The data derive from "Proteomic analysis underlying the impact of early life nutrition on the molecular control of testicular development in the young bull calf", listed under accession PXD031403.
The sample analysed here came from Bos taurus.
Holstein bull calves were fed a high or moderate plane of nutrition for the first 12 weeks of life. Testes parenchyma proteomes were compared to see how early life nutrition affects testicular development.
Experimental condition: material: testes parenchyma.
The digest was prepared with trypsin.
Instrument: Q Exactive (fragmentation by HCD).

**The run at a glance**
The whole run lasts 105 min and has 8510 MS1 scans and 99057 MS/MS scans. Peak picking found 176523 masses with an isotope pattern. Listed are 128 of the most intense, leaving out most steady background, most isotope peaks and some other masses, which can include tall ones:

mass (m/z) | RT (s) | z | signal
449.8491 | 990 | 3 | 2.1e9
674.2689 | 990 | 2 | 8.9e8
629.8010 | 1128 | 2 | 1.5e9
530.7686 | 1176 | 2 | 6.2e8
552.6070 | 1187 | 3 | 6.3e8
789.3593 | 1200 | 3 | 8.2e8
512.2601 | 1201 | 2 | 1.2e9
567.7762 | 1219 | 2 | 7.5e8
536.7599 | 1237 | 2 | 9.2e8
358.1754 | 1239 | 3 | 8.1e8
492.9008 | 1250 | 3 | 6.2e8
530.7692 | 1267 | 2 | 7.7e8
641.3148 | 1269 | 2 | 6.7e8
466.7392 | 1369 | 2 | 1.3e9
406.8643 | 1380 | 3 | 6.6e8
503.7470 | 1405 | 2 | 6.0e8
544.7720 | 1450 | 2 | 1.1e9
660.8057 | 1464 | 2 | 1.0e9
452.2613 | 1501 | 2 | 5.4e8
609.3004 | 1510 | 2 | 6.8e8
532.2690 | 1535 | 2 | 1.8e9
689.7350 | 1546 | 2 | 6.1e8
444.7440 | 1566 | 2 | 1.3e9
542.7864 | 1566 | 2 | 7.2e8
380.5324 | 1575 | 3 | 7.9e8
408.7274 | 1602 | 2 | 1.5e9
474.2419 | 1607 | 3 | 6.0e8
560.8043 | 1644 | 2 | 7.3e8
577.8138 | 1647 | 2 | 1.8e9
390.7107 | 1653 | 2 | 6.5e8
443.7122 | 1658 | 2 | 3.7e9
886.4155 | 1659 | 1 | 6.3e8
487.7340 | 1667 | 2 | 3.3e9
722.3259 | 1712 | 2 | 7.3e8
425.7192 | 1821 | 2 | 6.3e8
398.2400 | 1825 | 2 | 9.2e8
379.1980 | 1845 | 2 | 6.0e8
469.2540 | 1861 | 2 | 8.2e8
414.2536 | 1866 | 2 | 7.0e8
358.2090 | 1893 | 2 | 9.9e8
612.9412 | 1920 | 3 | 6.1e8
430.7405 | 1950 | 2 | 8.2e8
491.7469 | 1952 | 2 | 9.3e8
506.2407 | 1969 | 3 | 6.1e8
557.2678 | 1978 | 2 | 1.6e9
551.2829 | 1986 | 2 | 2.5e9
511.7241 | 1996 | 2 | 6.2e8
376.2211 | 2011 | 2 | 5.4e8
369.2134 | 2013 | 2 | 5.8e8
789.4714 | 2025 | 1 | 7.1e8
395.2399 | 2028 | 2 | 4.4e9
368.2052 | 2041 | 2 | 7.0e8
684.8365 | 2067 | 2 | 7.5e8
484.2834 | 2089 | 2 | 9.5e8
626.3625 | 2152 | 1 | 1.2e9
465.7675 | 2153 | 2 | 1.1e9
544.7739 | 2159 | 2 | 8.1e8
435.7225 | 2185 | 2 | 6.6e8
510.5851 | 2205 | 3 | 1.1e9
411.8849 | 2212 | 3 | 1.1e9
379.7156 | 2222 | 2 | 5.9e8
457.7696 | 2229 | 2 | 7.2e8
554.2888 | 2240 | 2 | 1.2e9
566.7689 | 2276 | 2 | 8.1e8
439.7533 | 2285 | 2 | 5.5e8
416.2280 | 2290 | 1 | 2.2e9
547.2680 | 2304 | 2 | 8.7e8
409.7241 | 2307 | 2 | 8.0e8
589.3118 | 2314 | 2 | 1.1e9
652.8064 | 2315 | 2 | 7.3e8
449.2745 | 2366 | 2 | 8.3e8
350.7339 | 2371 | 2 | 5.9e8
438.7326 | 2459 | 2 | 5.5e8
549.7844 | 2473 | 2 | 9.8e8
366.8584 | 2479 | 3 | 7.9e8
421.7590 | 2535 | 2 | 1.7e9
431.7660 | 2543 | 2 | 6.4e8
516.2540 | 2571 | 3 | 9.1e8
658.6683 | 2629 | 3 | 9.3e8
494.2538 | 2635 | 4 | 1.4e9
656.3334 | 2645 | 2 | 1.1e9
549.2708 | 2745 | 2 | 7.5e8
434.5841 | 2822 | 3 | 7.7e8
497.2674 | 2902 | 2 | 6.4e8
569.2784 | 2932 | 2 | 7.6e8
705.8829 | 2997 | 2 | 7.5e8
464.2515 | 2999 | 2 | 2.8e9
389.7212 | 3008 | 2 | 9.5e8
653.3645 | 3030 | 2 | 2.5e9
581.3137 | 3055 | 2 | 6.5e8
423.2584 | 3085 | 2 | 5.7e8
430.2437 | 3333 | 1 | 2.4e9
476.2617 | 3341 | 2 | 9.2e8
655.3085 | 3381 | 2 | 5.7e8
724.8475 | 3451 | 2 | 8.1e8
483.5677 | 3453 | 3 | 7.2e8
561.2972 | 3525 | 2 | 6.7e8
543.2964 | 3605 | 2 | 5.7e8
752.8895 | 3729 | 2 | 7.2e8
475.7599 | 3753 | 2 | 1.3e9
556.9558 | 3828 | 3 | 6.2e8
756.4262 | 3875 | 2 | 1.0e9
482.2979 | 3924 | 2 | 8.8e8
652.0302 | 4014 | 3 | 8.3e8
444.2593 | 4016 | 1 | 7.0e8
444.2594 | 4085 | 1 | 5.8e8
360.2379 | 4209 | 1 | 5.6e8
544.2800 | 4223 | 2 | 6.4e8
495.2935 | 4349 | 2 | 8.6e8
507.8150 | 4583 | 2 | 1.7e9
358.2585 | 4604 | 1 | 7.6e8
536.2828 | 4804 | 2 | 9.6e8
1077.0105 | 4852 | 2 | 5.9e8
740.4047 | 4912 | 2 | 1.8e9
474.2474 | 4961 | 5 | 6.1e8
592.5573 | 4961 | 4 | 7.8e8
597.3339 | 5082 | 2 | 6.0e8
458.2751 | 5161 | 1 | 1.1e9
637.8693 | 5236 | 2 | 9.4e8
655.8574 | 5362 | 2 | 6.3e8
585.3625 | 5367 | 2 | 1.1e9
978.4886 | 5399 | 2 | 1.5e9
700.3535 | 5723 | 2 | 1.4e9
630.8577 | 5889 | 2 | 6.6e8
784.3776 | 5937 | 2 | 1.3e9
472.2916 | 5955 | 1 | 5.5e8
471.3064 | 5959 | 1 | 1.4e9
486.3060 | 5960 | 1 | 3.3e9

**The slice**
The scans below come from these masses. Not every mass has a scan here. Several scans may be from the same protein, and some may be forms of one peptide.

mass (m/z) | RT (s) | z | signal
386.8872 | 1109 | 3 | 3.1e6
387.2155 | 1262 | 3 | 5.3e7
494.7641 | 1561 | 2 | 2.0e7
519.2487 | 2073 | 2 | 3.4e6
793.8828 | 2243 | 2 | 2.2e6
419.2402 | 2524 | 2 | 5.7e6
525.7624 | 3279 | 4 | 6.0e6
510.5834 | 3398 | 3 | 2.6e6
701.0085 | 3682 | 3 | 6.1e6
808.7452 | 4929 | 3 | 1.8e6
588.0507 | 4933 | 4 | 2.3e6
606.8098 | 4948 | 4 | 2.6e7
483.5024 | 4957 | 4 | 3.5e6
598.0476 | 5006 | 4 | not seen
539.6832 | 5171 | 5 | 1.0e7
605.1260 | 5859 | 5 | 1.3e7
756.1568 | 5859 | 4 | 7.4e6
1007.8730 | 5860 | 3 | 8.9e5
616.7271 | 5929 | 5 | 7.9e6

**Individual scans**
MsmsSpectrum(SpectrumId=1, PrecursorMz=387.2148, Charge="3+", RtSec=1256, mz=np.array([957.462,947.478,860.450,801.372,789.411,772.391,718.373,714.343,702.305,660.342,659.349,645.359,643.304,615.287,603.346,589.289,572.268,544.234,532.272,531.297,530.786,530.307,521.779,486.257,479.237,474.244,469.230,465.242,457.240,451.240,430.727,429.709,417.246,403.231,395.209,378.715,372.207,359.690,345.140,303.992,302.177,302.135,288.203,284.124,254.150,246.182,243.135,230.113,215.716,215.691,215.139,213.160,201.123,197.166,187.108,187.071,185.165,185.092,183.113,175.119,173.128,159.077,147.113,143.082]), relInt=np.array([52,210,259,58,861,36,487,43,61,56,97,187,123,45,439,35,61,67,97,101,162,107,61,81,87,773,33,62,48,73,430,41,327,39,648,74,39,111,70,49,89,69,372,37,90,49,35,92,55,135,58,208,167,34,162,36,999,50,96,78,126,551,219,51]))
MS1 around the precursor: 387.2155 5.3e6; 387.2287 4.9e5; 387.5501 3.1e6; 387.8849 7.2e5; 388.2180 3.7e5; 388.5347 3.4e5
Ion assignments: 147.113: y1+ +K, 246.182: y2+ +V, 417.246: y4+ +GN, 603.346: y5+ +K[Carboxymethyl], 302.177: y5++, 718.373: y6+ +D, 359.690: y6++, 789.411: y7+ +A, 395.209: y7++, 860.450: y8+ +A, 430.727: y8++, 947.478: y9+ +S, 474.244: y9++, 530.786: y10++ +L, 213.160: b2+ +VL, 772.391: y7-NH3+, 465.242: y9-H2O++, 521.779: y10-H2O++, 185.165: a2+, 143.082: int(AA), 159.077: int(SA), 173.128: int(LS-CO), 183.113: int(LS-H2O), 187.071: int(AD), 201.123: int(LS), 230.113: int(SAA), 302.135: int(DK[Carboxymethyl]), 345.140: int(SAAD), 457.240: int(K[Carboxymethyl]GNV)
Peptide call: VLSAADK[Carboxymethyl]GNVK 75%; alternatively other 25%
Protein: Hemoglobin subunit alpha (HBA, P01966) (or a close relative), if the peptide is right

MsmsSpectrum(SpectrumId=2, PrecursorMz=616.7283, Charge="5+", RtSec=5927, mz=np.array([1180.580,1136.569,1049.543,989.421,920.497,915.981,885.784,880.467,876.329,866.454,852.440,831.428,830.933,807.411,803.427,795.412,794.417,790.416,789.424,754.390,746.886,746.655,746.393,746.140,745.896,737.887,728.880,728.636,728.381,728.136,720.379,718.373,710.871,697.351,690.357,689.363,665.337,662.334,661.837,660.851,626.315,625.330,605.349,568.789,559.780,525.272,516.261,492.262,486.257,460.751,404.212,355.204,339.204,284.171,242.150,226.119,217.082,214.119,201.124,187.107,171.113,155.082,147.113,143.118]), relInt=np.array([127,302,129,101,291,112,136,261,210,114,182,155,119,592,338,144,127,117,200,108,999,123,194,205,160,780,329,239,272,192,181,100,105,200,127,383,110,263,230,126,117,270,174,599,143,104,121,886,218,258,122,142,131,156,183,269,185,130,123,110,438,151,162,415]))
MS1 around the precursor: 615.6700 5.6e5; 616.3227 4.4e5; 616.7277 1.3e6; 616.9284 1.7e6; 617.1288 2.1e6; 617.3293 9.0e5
Ion assignments: 147.113: y1+ +K, 284.171: y2+ +H, 355.204: y3+ +A, 605.349: y5+ +LH, 720.379: y6+ +D, 807.411: y7+ +S, 404.212: y7++, 920.497: y8+ +L, 460.751: y8++, 1049.543: y9+ +E, 525.272: y9++, 1136.569: y10+ +S, 568.789: y10++, 625.330: y11++ +L, 660.851: y12++ +A, 737.887: y14++ +PG, 171.113: b2+ +VA, 242.150: b3+ +A, 746.886: b14++, 803.427: b15++ +L, 880.467: b17++ +PG, 915.981: b18++ +A, 516.261: y9-H2O++, 559.780: y10-H2O++, 728.880: y14-H2O++, 143.118: a2+, 155.082: int(PG), 201.124: int(LS), 214.119: int(AAA), 217.082: int(SE), 226.119: int(PGA), 339.204: int(LPGA), 486.257: int(K[Carboxymethyl]AVE)
Peptide call: VAAALTK[Carboxymethyl]AVEHLDDLPGALSELSDLHAHK 60%; alternatively other 40%
Protein: Hemoglobin subunit alpha (HBA, P01966) (or a close relative), if the peptide is right

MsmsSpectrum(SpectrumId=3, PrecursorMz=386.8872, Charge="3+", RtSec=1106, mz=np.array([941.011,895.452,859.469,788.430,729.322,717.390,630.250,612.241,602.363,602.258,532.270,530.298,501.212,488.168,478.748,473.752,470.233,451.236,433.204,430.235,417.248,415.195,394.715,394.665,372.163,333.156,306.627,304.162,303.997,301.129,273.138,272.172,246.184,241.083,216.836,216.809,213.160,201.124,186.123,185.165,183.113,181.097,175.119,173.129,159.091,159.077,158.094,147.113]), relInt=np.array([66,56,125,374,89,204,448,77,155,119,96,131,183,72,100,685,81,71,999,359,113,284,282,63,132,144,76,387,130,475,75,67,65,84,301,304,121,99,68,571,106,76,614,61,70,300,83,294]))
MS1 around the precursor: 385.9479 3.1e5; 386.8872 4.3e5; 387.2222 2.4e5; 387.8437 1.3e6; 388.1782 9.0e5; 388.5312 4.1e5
Ion assignments: 147.113: y1+ +K, 246.184: y2+ +V, 417.248: y4+ +GN, 602.363: y5+ +K[Carbamidomethyl], 717.390: y6+ +D, 788.430: y7+ +A, 394.715: y7++, 859.469: y8+ +A, 430.235: y8++, 473.752: y9++ +S, 530.298: y10++ +L, 213.160: b2+ +VL, 895.452: b9-H2O+, 185.165: a2+
Peptide call: VLSAADK[Carbamidomethyl]GNVK 75%; alternatively other 25%
Protein: Hemoglobin subunit alpha (HBA, P01966) (or a close relative), if the peptide is right

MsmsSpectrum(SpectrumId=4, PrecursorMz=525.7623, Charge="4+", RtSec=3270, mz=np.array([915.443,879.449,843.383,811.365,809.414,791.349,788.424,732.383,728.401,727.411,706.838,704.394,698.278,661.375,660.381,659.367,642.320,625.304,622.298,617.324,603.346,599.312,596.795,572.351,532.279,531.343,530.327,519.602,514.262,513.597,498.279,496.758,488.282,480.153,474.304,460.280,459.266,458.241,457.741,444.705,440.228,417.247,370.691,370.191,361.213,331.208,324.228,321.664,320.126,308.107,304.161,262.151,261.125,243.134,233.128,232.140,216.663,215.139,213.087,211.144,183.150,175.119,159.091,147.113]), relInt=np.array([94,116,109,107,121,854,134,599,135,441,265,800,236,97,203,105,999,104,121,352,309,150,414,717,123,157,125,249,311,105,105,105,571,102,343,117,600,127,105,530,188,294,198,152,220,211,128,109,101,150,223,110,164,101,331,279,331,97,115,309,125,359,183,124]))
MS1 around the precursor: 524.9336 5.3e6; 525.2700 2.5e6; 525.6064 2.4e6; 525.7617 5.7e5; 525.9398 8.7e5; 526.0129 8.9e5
Ion assignments: 175.119: y1+ +R, 304.161: y2+ +E, 417.247: y3+ +L, 488.282: y4+ +A, 617.324: y5+ +E, 496.758: b10++, 532.279: b11++ +A, 596.795: b12++ +E, 706.838: b14++ +YG, 599.312: y5-H2O+, 159.091: imm W
Peptide call: AAWGK[Carbamidomethyl]VGGHAAEYGAEALER 30%; alternatively AAWGKVGGH[Carbamidomethyl]AAEYGAEALER 5%; alternatively other 65%
Protein: Hemoglobin subunit alpha (HBA, P01966) (or a close relative), if the peptide is right

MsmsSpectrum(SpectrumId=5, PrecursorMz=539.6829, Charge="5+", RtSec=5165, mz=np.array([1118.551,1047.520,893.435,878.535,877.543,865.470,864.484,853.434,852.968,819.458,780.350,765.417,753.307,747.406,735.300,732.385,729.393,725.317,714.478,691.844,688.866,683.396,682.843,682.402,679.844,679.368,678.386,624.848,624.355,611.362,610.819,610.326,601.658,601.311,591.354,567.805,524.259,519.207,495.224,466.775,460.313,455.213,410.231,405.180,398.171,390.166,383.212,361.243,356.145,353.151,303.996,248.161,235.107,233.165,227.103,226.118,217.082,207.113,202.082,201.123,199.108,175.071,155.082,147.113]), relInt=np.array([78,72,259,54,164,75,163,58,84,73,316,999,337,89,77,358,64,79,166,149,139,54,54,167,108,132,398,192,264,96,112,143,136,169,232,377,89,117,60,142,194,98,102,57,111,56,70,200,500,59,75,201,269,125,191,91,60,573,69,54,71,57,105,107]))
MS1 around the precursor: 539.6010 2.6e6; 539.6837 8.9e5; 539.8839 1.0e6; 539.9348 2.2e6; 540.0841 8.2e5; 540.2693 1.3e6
Ion assignments: 611.362: y4+, 682.402: y5+ +A, 819.458: y6+ +H, 410.231: y6++, 466.775: y7++ +L, 567.805: y9++ +SD, 624.355: y10++ +L, 688.866: y11++ +E, 732.385: y12++ +S, 780.350: b7+, 893.435: b8+ +L, 1047.520: b10+ +PG, 524.259: b10++, 1118.551: b11+ +A, 226.118: int(PGA)
Peptide call: AVEHLDDLPGALSELSDLHAHK[Carboxymethyl]LR 70%; alternatively other 30%
Protein: Hemoglobin subunit alpha (HBA, P01966) (or a close relative), if the peptide is right

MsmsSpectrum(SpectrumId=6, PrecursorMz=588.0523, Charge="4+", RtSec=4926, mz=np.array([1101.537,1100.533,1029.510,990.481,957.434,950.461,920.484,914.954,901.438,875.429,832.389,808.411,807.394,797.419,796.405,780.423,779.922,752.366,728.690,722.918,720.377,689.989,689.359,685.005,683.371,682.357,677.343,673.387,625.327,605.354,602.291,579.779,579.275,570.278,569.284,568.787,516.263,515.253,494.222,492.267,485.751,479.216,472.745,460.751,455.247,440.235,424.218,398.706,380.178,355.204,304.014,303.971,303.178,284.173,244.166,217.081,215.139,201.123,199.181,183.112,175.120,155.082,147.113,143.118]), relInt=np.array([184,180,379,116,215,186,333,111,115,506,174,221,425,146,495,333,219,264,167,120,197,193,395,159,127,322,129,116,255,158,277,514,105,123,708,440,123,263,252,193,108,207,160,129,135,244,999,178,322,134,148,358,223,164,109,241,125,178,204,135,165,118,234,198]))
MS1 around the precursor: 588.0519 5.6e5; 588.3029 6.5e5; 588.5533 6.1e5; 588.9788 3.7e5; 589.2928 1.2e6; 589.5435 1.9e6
Ion assignments: 147.113: y1+ +K, 284.173: y2+ +H, 355.204: y3+ +A, 492.267: y4+ +H, 605.354: y5+ +L, 303.178: y5++, 720.377: y6+ +D, 920.484: y8+ +LS, 460.751: y8++, 568.787: y10++ +SE, 625.327: y11++ +L, 689.359: y13++ +GA, 875.429: b8+, 1029.510: b10+ +PG, 515.253: b10++, 1100.533: b11+ +A, 516.263: y9-H2O++, 143.118: a2+, 1101.537: b11+ iso1
Peptide call: AVE[Dehydrated]HLDDLPGALSELSDLHAHK 30%; alternatively AVEHLD[Dehydrated]DLPGALSELSDLHAHK 30%; alternatively AVEHLDD[Dehydrated]LPGALSELSDLHAHK 30%; alternatively other 10%
Protein: Hemoglobin subunit alpha (HBA, P01966) (or a close relative)

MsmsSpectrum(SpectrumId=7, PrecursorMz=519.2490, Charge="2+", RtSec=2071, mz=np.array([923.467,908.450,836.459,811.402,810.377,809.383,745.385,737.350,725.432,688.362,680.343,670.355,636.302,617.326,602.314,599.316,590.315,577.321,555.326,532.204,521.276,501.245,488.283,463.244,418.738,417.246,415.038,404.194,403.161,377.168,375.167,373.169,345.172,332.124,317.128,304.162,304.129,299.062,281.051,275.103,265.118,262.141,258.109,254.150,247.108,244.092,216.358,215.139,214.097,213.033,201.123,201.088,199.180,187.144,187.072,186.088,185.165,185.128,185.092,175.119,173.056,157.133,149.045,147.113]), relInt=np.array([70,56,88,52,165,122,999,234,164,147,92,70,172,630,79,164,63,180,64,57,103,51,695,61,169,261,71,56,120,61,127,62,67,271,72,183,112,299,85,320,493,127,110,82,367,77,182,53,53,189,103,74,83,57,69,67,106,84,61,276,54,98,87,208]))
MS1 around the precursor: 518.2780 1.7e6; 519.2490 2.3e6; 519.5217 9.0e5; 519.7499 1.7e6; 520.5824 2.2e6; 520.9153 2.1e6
Ion assignments: 175.119: y1+ +R, 304.162: y2+ +E, 417.246: y3+ +L, 488.283: y4+ +A, 617.326: y5+ +E, 688.362: y6+ +A, 745.385: y7+ +G, 908.450: y8+ +Y, 599.316: y5-H2O+, 670.355: y6-H2O+, 275.103: b2-H2O+, 332.124: b3-H2O+, 403.161: b4-H2O+, 532.204: b5-H2O+, 265.118: a2+, 157.133: int(AL-CO), 185.128: int(AL), 201.088: int(AE), 258.109: int(GAE)
Peptide call: EYGAEALER 99%
Protein: Hemoglobin subunit alpha (HBA, P01966) (or a close relative)

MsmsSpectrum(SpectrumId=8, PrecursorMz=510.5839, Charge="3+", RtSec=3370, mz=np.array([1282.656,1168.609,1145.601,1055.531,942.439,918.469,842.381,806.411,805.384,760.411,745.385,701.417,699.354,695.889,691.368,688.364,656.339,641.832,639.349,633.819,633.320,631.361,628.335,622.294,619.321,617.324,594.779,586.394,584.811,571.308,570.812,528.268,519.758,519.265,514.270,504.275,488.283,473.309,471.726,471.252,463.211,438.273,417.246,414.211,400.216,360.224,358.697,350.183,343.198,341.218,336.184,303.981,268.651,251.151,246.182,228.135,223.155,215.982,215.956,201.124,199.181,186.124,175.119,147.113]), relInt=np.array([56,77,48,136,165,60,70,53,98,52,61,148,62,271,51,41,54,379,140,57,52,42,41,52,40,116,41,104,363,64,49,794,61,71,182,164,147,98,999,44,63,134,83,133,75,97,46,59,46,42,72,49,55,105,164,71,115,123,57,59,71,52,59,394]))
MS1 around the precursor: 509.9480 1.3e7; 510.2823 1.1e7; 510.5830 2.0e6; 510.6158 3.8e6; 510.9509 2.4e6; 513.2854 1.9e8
Relative to scan 7, this peptide measures about 492.25 Da heavier. Shared peaks include scan 7's y1+, y3+, y4+, y5+, y6+ and y7+.
Ion assignments: 175.119: y1+ +R, 417.246: y3+ +LE, 488.283: y4+ +A, 617.324: y5+ +E, 688.364: y6+ +A, 745.385: y7+ +G, 622.294: b7+, 842.381: b9+ +YG, 400.216: y3-NH3+, 471.252: y4-NH3+, 186.124: a3+
Peptide call: VGGHAAEYGAEALER 90%
Protein: Hemoglobin subunit alpha (HBA, P01966) (or a close relative)
Another precursor seems to contribute: HLREYQDLLNVK, 3+, precursor 509.95. Ions: 147.113: y1+, 246.182: y2+, 251.151: b2+, 360.224: y3+, 473.309: y4+, 586.394: y5+, 699.354: b5+, 701.417: y6+, 942.439: b7+, 1055.531: b8+, 1168.609: b9+, 1282.656: b10+

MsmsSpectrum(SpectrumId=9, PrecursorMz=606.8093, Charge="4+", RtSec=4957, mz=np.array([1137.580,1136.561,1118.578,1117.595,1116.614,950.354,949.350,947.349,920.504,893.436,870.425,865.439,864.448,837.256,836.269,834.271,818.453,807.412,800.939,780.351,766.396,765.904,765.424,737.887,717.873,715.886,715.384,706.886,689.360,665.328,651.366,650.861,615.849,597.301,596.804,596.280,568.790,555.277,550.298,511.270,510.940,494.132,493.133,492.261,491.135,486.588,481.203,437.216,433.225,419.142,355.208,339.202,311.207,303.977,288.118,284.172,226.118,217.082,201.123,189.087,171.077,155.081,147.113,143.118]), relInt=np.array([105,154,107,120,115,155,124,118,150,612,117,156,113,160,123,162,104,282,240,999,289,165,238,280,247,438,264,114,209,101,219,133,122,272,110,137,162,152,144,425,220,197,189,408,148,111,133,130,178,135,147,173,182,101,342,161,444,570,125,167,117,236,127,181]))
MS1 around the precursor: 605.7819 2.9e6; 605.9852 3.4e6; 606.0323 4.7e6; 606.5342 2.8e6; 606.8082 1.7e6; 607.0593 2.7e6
Ion assignments: 147.113: y1+ +K, 284.172: y2+ +H, 355.208: y3+ +A, 492.261: y4+ +H, 807.412: y7+ +SDL, 920.504: y8+ +L, 597.301: y10++ +SE[Carbamidomethyl], 689.360: y12++ +AL, 717.873: y13++ +G, 766.396: y14++ +P, 511.270: y14+++, 437.216: b4+, 550.298: b5+ +L, 665.328: b6+ +D, 780.351: b7+ +D, 893.436: b8+ +L, 143.118: a2+, 865.439: a8+, 226.118: int(PGA), 339.202: int(LPGA), 481.203: int(HLDD)
Peptide call: AVEHLDDLPGALSE[Carbamidomethyl]LSDLHAHK 40%; alternatively other 60%
Protein: Hemoglobin subunit alpha (HBA, P01966) (or a close relative), if the peptide is right

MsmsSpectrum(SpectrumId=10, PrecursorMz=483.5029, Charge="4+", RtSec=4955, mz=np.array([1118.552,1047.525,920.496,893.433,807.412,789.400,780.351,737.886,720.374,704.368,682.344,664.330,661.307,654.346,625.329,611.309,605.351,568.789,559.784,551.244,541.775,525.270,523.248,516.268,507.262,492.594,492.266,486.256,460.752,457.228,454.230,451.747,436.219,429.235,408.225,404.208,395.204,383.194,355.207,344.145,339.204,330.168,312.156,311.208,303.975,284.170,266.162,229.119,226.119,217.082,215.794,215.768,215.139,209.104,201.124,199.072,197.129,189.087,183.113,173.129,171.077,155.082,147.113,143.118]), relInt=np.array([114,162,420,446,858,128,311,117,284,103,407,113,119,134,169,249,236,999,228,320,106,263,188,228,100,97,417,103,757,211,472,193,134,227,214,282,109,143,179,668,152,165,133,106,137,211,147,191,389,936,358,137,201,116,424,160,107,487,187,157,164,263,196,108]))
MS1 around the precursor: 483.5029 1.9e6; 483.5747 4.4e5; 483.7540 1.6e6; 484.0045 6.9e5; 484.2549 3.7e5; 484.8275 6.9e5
Ion assignments: 147.113: y1+ +K, 284.170: y2+ +H, 355.207: y3+ +A, 492.266: y4+ +H, 605.351: y5+ +L, 720.374: y6+ +D, 807.412: y7+ +S, 404.208: y7++, 920.496: y8+ +L, 460.752: y8++, 525.270: y9++ +E, 568.789: y10++ +S, 625.329: y11++ +L, 737.886: y14++ +PGA, 229.119: b2+ +LD, 344.145: b3+ +D, 457.228: b4+ +L, 611.309: b6+ +PG, 682.344: b7+ +A, 266.162: y2-H2O+, 789.400: y7-H2O+, 395.204: y7-H2O++, 451.747: y8-H2O++, 516.268: y9-H2O++, 1118.552: y10-H2O+, 559.784: y10-H2O++, 664.330: b7-H2O+, 201.124: a2+, 429.235: a4+, 654.346: a7+, 155.082: int(PG), 189.087: int(SE-CO), 199.072: int(SE-H2O), 209.104: int(HA), 217.082: int(SE), 226.119: int(PGA), 312.156: int(LSE-H2O), 330.168: int(LSE), 339.204: int(LPGA), 383.194: int(DLPG)
Peptide call: LDDLPGALSELSDLHAHK 99%
Protein: Hemoglobin subunit alpha (HBA, P01966) (or a close relative)

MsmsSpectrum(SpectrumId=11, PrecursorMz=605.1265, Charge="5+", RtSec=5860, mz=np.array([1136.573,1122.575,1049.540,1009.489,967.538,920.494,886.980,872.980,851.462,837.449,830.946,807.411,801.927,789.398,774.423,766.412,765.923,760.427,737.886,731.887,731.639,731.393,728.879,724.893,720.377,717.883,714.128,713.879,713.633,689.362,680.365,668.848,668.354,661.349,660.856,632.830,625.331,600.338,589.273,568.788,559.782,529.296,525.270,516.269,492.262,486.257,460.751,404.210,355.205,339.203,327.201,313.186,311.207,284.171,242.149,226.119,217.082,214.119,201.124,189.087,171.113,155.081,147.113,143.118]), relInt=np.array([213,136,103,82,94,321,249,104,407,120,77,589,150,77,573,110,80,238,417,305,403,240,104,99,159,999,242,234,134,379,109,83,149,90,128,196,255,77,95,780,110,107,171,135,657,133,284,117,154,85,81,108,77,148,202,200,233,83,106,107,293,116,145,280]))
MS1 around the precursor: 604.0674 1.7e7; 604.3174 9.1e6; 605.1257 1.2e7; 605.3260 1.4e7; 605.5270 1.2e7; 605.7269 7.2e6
Compared with scan 10, this peptide measures about 1090.61 Da heavier. Recurring here: scan 10's y7+, y7++, y8+, y8++, y9++, y10++, y11++ and y14++.
Ion assignments: 147.113: y1+ +K, 284.171: y2+ +H, 355.205: y3+ +A, 720.377: y6+ +DLH, 807.411: y7+ +S, 404.210: y7++, 920.494: y8+ +L, 460.751: y8++, 1049.540: y9+ +E, 525.270: y9++, 1136.573: y10+ +S, 568.788: y10++, 625.331: y11++ +L, 689.362: y13++ +GA, 737.886: y14++ +P, 171.113: b2+ +VA, 242.149: b3+ +A, 313.186: b4+ +A, 717.883: b14++, 774.423: b15++ +L, 851.462: b17++ +PG, 886.980: b18++ +A, 789.398: y7-H2O+, 516.269: y9-H2O++, 559.782: y10-H2O++, 728.879: y14-H2O++, 143.118: a2+, 155.081: int(PG), 189.087: int(SE-CO), 201.124: int(LS), 214.119: int(AAA), 217.082: int(SE), 226.119: int(PGA), 327.201: int(AAAL), 339.203: int(LPGA)
Peptide call: VAAALTKAVEHLDDLPGALSELSDLHAHK 99%
Protein: Hemoglobin subunit alpha (HBA, P01966) (or a close relative)

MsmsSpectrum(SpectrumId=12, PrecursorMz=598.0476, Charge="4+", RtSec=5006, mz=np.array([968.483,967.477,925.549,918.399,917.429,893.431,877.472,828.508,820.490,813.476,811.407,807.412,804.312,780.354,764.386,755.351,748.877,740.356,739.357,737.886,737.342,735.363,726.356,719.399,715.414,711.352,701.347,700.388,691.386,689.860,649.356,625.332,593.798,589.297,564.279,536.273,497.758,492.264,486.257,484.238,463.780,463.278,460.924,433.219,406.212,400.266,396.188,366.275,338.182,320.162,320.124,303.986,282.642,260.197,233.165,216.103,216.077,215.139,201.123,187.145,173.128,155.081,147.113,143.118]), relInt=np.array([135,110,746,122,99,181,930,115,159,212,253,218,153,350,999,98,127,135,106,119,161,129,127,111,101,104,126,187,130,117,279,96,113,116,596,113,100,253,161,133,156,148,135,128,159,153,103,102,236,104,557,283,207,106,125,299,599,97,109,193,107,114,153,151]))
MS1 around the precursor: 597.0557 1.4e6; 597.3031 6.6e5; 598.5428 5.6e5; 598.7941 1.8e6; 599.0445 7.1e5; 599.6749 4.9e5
Ion assignments: 147.113: y1+ +K, 492.264: y4+ +HAH, 807.412: y7+ +SDL, 536.273: y9++ +E[Cation:Na]L, 748.877: y14++, 740.356: y20+++, 780.354: b7+, 893.431: b8+ +L, 338.182: y3-NH3+, 968.483: y18-NH3++, 726.356: b14-H2O++, 143.118: a2+, 593.798: p-NH3++++
Peptide call: AVEHLDDLPGALSELSDLHAHK, carrying a sodium ion in place of a proton (+21.982 Da) at an undetermined site 40%; alternatively other 60%
Protein: Hemoglobin subunit alpha (HBA, P01966) (or a close relative), if the peptide is right

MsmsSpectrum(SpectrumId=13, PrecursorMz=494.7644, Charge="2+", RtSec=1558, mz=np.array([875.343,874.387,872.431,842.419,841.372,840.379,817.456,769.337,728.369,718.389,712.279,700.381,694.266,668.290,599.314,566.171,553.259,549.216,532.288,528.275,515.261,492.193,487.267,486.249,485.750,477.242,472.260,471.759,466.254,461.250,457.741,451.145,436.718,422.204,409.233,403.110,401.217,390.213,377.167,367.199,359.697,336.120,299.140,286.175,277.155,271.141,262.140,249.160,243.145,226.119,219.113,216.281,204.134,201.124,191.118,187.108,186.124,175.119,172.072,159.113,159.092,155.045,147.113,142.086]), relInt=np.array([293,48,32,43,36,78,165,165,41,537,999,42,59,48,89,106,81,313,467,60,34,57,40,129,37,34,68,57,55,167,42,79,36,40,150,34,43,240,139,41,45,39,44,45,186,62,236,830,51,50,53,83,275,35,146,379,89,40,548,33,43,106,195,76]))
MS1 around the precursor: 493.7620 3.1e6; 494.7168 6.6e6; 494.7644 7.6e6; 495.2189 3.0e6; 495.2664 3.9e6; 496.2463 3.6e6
Ion assignments: 147.113: y1+ +K, 204.134: y2+ +G, 390.213: y3+ +W, 461.250: y4+ +A, 532.288: y5+ +A, 718.389: y6+ +K[Carboxymethyl], 359.697: y6++, 817.456: y7+ +V, 409.233: y7++, 466.254: y8++ +N, 172.072: b2+ +GN, 271.141: b3+ +V, 528.275: b5+ +K[Carboxymethyl]A, 599.314: b6+ +A, 842.419: b8+ +WG, 186.124: y2-H2O+, 187.108: y2-NH3+, 515.261: y5-NH3+, 457.741: y8-NH3++, 155.045: b2-NH3+, 243.145: a3+, 486.249: p-NH3++, 286.175: int(VK[Carboxymethyl]), 159.092: imm W
Peptide call: GNVK[Carboxymethyl]AAWGK 75%; alternatively other 25%
Protein: Hemoglobin subunit alpha (HBA, P01966) (or a close relative), if the peptide is right

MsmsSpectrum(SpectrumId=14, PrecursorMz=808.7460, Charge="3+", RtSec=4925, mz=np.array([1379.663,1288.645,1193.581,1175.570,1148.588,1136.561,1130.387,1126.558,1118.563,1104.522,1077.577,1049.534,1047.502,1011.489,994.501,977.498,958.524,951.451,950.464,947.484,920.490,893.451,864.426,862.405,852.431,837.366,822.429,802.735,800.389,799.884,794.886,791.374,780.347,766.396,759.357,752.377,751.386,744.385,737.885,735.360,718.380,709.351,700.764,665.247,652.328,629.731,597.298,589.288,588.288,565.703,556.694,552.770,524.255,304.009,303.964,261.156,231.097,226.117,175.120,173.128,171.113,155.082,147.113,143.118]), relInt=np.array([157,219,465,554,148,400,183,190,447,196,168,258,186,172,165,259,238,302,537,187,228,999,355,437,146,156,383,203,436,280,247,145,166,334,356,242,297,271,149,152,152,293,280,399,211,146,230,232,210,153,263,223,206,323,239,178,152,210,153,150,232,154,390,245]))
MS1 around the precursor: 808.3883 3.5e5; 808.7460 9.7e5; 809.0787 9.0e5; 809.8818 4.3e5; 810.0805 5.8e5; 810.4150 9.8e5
Ion assignments: 147.113: y1+ +K, 920.490: y8+, 1049.534: y9+ +E, 1136.561: y10+ +S, 737.885: y14++, 994.501: y18++, 171.113: b2+ +AV, 837.366: b7+, 950.464: b8+ +L, 1047.502: b9+ +P, 524.255: b9++, 1104.522: b10+ +G, 552.770: b10++, 1175.570: b11+ +A, 588.288: b11++, 1288.645: b12+ +L, 1118.563: y10-H2O+, 652.328: y12-NH3++, 800.389: b15-H2O++, 143.118: a2+, 802.735: p-H2O+++, 226.117: int(PGA)
Peptide call: AVEHLD[Carbamidomethyl]DLPGALSELSDLHAHK 20%; alternatively AVEHLDD[Carbamidomethyl]LPGALSELSDLHAHK 20%; alternatively AVEH[Carbamidomethyl]LDDLPGALSELSDLHAHK 20%; alternatively other 40%
Protein: Hemoglobin subunit alpha (HBA, P01966) (or a close relative), if the peptide is right

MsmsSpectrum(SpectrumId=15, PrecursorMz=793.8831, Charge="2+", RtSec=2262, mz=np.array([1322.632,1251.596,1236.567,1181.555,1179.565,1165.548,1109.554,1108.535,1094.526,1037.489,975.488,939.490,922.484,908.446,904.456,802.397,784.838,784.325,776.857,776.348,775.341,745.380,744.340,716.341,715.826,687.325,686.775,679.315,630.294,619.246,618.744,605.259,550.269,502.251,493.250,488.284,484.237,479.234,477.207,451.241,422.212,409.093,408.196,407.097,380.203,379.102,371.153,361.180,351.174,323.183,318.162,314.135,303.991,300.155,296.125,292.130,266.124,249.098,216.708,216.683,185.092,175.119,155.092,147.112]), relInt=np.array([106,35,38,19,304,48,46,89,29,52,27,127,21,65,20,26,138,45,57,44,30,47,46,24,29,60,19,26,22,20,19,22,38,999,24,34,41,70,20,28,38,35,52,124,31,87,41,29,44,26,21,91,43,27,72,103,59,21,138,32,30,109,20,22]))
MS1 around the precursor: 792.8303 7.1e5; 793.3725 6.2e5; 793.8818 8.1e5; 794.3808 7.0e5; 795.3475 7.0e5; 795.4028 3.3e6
Ion assignments: 175.119: y1+ +R, 488.284: y4+ +ALE, 745.380: y7+ +GAE, 908.446: y8+ +Y, 1037.489: y9+ +E, 1108.535: y10+ +A, 1179.565: y11+ +A, 687.325: y12++ +H[Carbamidomethyl], 715.826: y13++ +G, 744.340: y14++ +G, 408.196: b4+, 479.234: b5+ +A, 550.269: b6+ +A, 679.315: b7+ +E, 380.203: a4+, 451.241: a5+, 292.130: int(YGA)
Peptide call: VGGH[Carbamidomethyl]AAEYGAEALER 40%; alternatively other 60%
Protein: Hemoglobin subunit alpha (HBA, P01966) (or a close relative), if the peptide is right

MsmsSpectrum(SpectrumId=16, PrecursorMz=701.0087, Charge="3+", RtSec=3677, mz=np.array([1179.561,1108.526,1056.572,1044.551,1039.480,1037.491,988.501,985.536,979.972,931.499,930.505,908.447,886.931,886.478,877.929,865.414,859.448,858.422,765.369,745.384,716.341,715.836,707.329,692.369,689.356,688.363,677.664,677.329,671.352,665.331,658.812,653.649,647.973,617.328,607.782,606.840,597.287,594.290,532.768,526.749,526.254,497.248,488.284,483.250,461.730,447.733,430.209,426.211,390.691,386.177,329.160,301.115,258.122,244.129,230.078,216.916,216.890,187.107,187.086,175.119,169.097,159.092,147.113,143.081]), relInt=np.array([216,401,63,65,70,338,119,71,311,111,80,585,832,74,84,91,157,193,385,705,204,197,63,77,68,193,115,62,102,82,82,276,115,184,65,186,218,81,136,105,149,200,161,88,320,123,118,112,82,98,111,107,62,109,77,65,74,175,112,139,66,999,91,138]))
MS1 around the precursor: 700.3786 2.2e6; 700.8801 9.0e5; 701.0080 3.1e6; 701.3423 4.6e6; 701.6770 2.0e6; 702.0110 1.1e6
Relative to scan 8, the neutral mass is about 571.27 Da heavier. Shared peaks include that scan's y1+, y4+, y5+, y6+ and y7+.
Ion assignments: 175.119: y1+ +R, 488.284: y4+ +ALE, 617.328: y5+ +E, 688.363: y6+ +A, 745.384: y7+ +G, 908.447: y8+ +Y, 1037.491: y9+ +E, 1108.526: y10+ +A, 1179.561: y11+ +A, 658.812: y12++ +H, 715.836: y14++ +GG, 765.369: y15++ +V, 858.422: y16++ +K[Carboxymethyl], 886.931: y17++ +G, 979.972: y18++ +W, 653.649: y18+++, 677.329: y19+++ +A, 143.081: b2+ +AA, 329.160: b3+ +W, 386.177: b4+ +G, 671.352: b6+ +K[Carboxymethyl]V, 461.730: b9++ +GGH, 497.248: b10++ +A, 532.768: b11++ +A, 597.287: b12++ +E, 707.329: b14++ +YG, 877.929: y17-H2O++, 244.129: int(GK[Carboxymethyl]), 258.122: int(AW), 430.209: int(WGK[Carboxymethyl]), 159.092: imm W, 677.664: y19+++ iso1, 716.341: y14++ iso1
Peptide call: AAWGK[Carboxymethyl]VGGHAAEYGAEALER 75%; alternatively other 25%
Protein: Hemoglobin subunit alpha (HBA, P01966) (or a close relative), if the peptide is right

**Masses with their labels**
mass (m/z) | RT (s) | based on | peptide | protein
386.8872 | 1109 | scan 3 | VLSAADK[Carbamidomethyl]GNVK (uncertain) | HBA (or a close relative), if the peptide is right
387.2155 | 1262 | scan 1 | VLSAADK[Carboxymethyl]GNVK (uncertain) | HBA (or a close relative), if the peptide is right
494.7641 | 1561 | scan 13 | GNVK[Carboxymethyl]AAWGK (uncertain) | HBA (or a close relative), if the peptide is right
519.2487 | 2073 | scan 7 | EYGAEALER | HBA (or a close relative)
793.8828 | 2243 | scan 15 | VGGH[Carbamidomethyl]AAEYGAEALER (only a guess) | HBA (or a close relative), if the peptide is right
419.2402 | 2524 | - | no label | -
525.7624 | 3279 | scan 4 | AAWGK[Carbamidomethyl]VGGHAAEYGAEALER (only a guess) | HBA (or a close relative), if the peptide is right
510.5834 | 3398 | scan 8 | VGGHAAEYGAEALER | HBA (or a close relative)
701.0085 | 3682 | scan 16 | AAWGK[Carboxymethyl]VGGHAAEYGAEALER (uncertain) | HBA (or a close relative), if the peptide is right
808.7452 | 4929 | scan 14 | AVEHLD[Carbamidomethyl]DLPGALSELSDLHAHK (only a guess) | HBA (or a close relative), if the peptide is right
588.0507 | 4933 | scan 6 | AVE[Dehydrated]HLDDLPGALSELSDLHAHK (site uncertain) | HBA (or a close relative)
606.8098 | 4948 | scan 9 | AVEHLDDLPGALSE[Carbamidomethyl]LSDLHAHK (only a guess) | HBA (or a close relative), if the peptide is right
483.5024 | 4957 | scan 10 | LDDLPGALSELSDLHAHK | HBA (or a close relative)
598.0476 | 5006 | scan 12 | AVEHLDDLPGALSELSDLHAHK plus a sodium ion in place of a proton (+21.982 Da), site not determined (only a guess) | HBA (or a close relative), if the peptide is right
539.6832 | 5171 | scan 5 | AVEHLDDLPGALSELSDLHAHK[Carboxymethyl]LR (uncertain) | HBA (or a close relative), if the peptide is right
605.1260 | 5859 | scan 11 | VAAALTKAVEHLDDLPGALSELSDLHAHK | HBA (or a close relative)
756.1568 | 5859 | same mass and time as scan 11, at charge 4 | VAAALTKAVEHLDDLPGALSELSDLHAHK | HBA (or a close relative)
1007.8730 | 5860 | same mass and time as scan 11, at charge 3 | VAAALTKAVEHLDDLPGALSELSDLHAHK | HBA (or a close relative)
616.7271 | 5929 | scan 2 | VAAALTK[Carboxymethyl]AVEHLDDLPGALSELSDLHAHK (uncertain) | HBA (or a close relative), if the peptide is right

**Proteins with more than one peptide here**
- Scans 6, 7, 8, 10 and 11: 5 peptides of Hemoglobin subunit alpha (HBA, P01966). These scans cover residues 18-32 and 63-91 of its 142 residues. Scans 1, 2, 3, 4, 5, 9, 12, 13, 14, 15 and 16 may belong here too.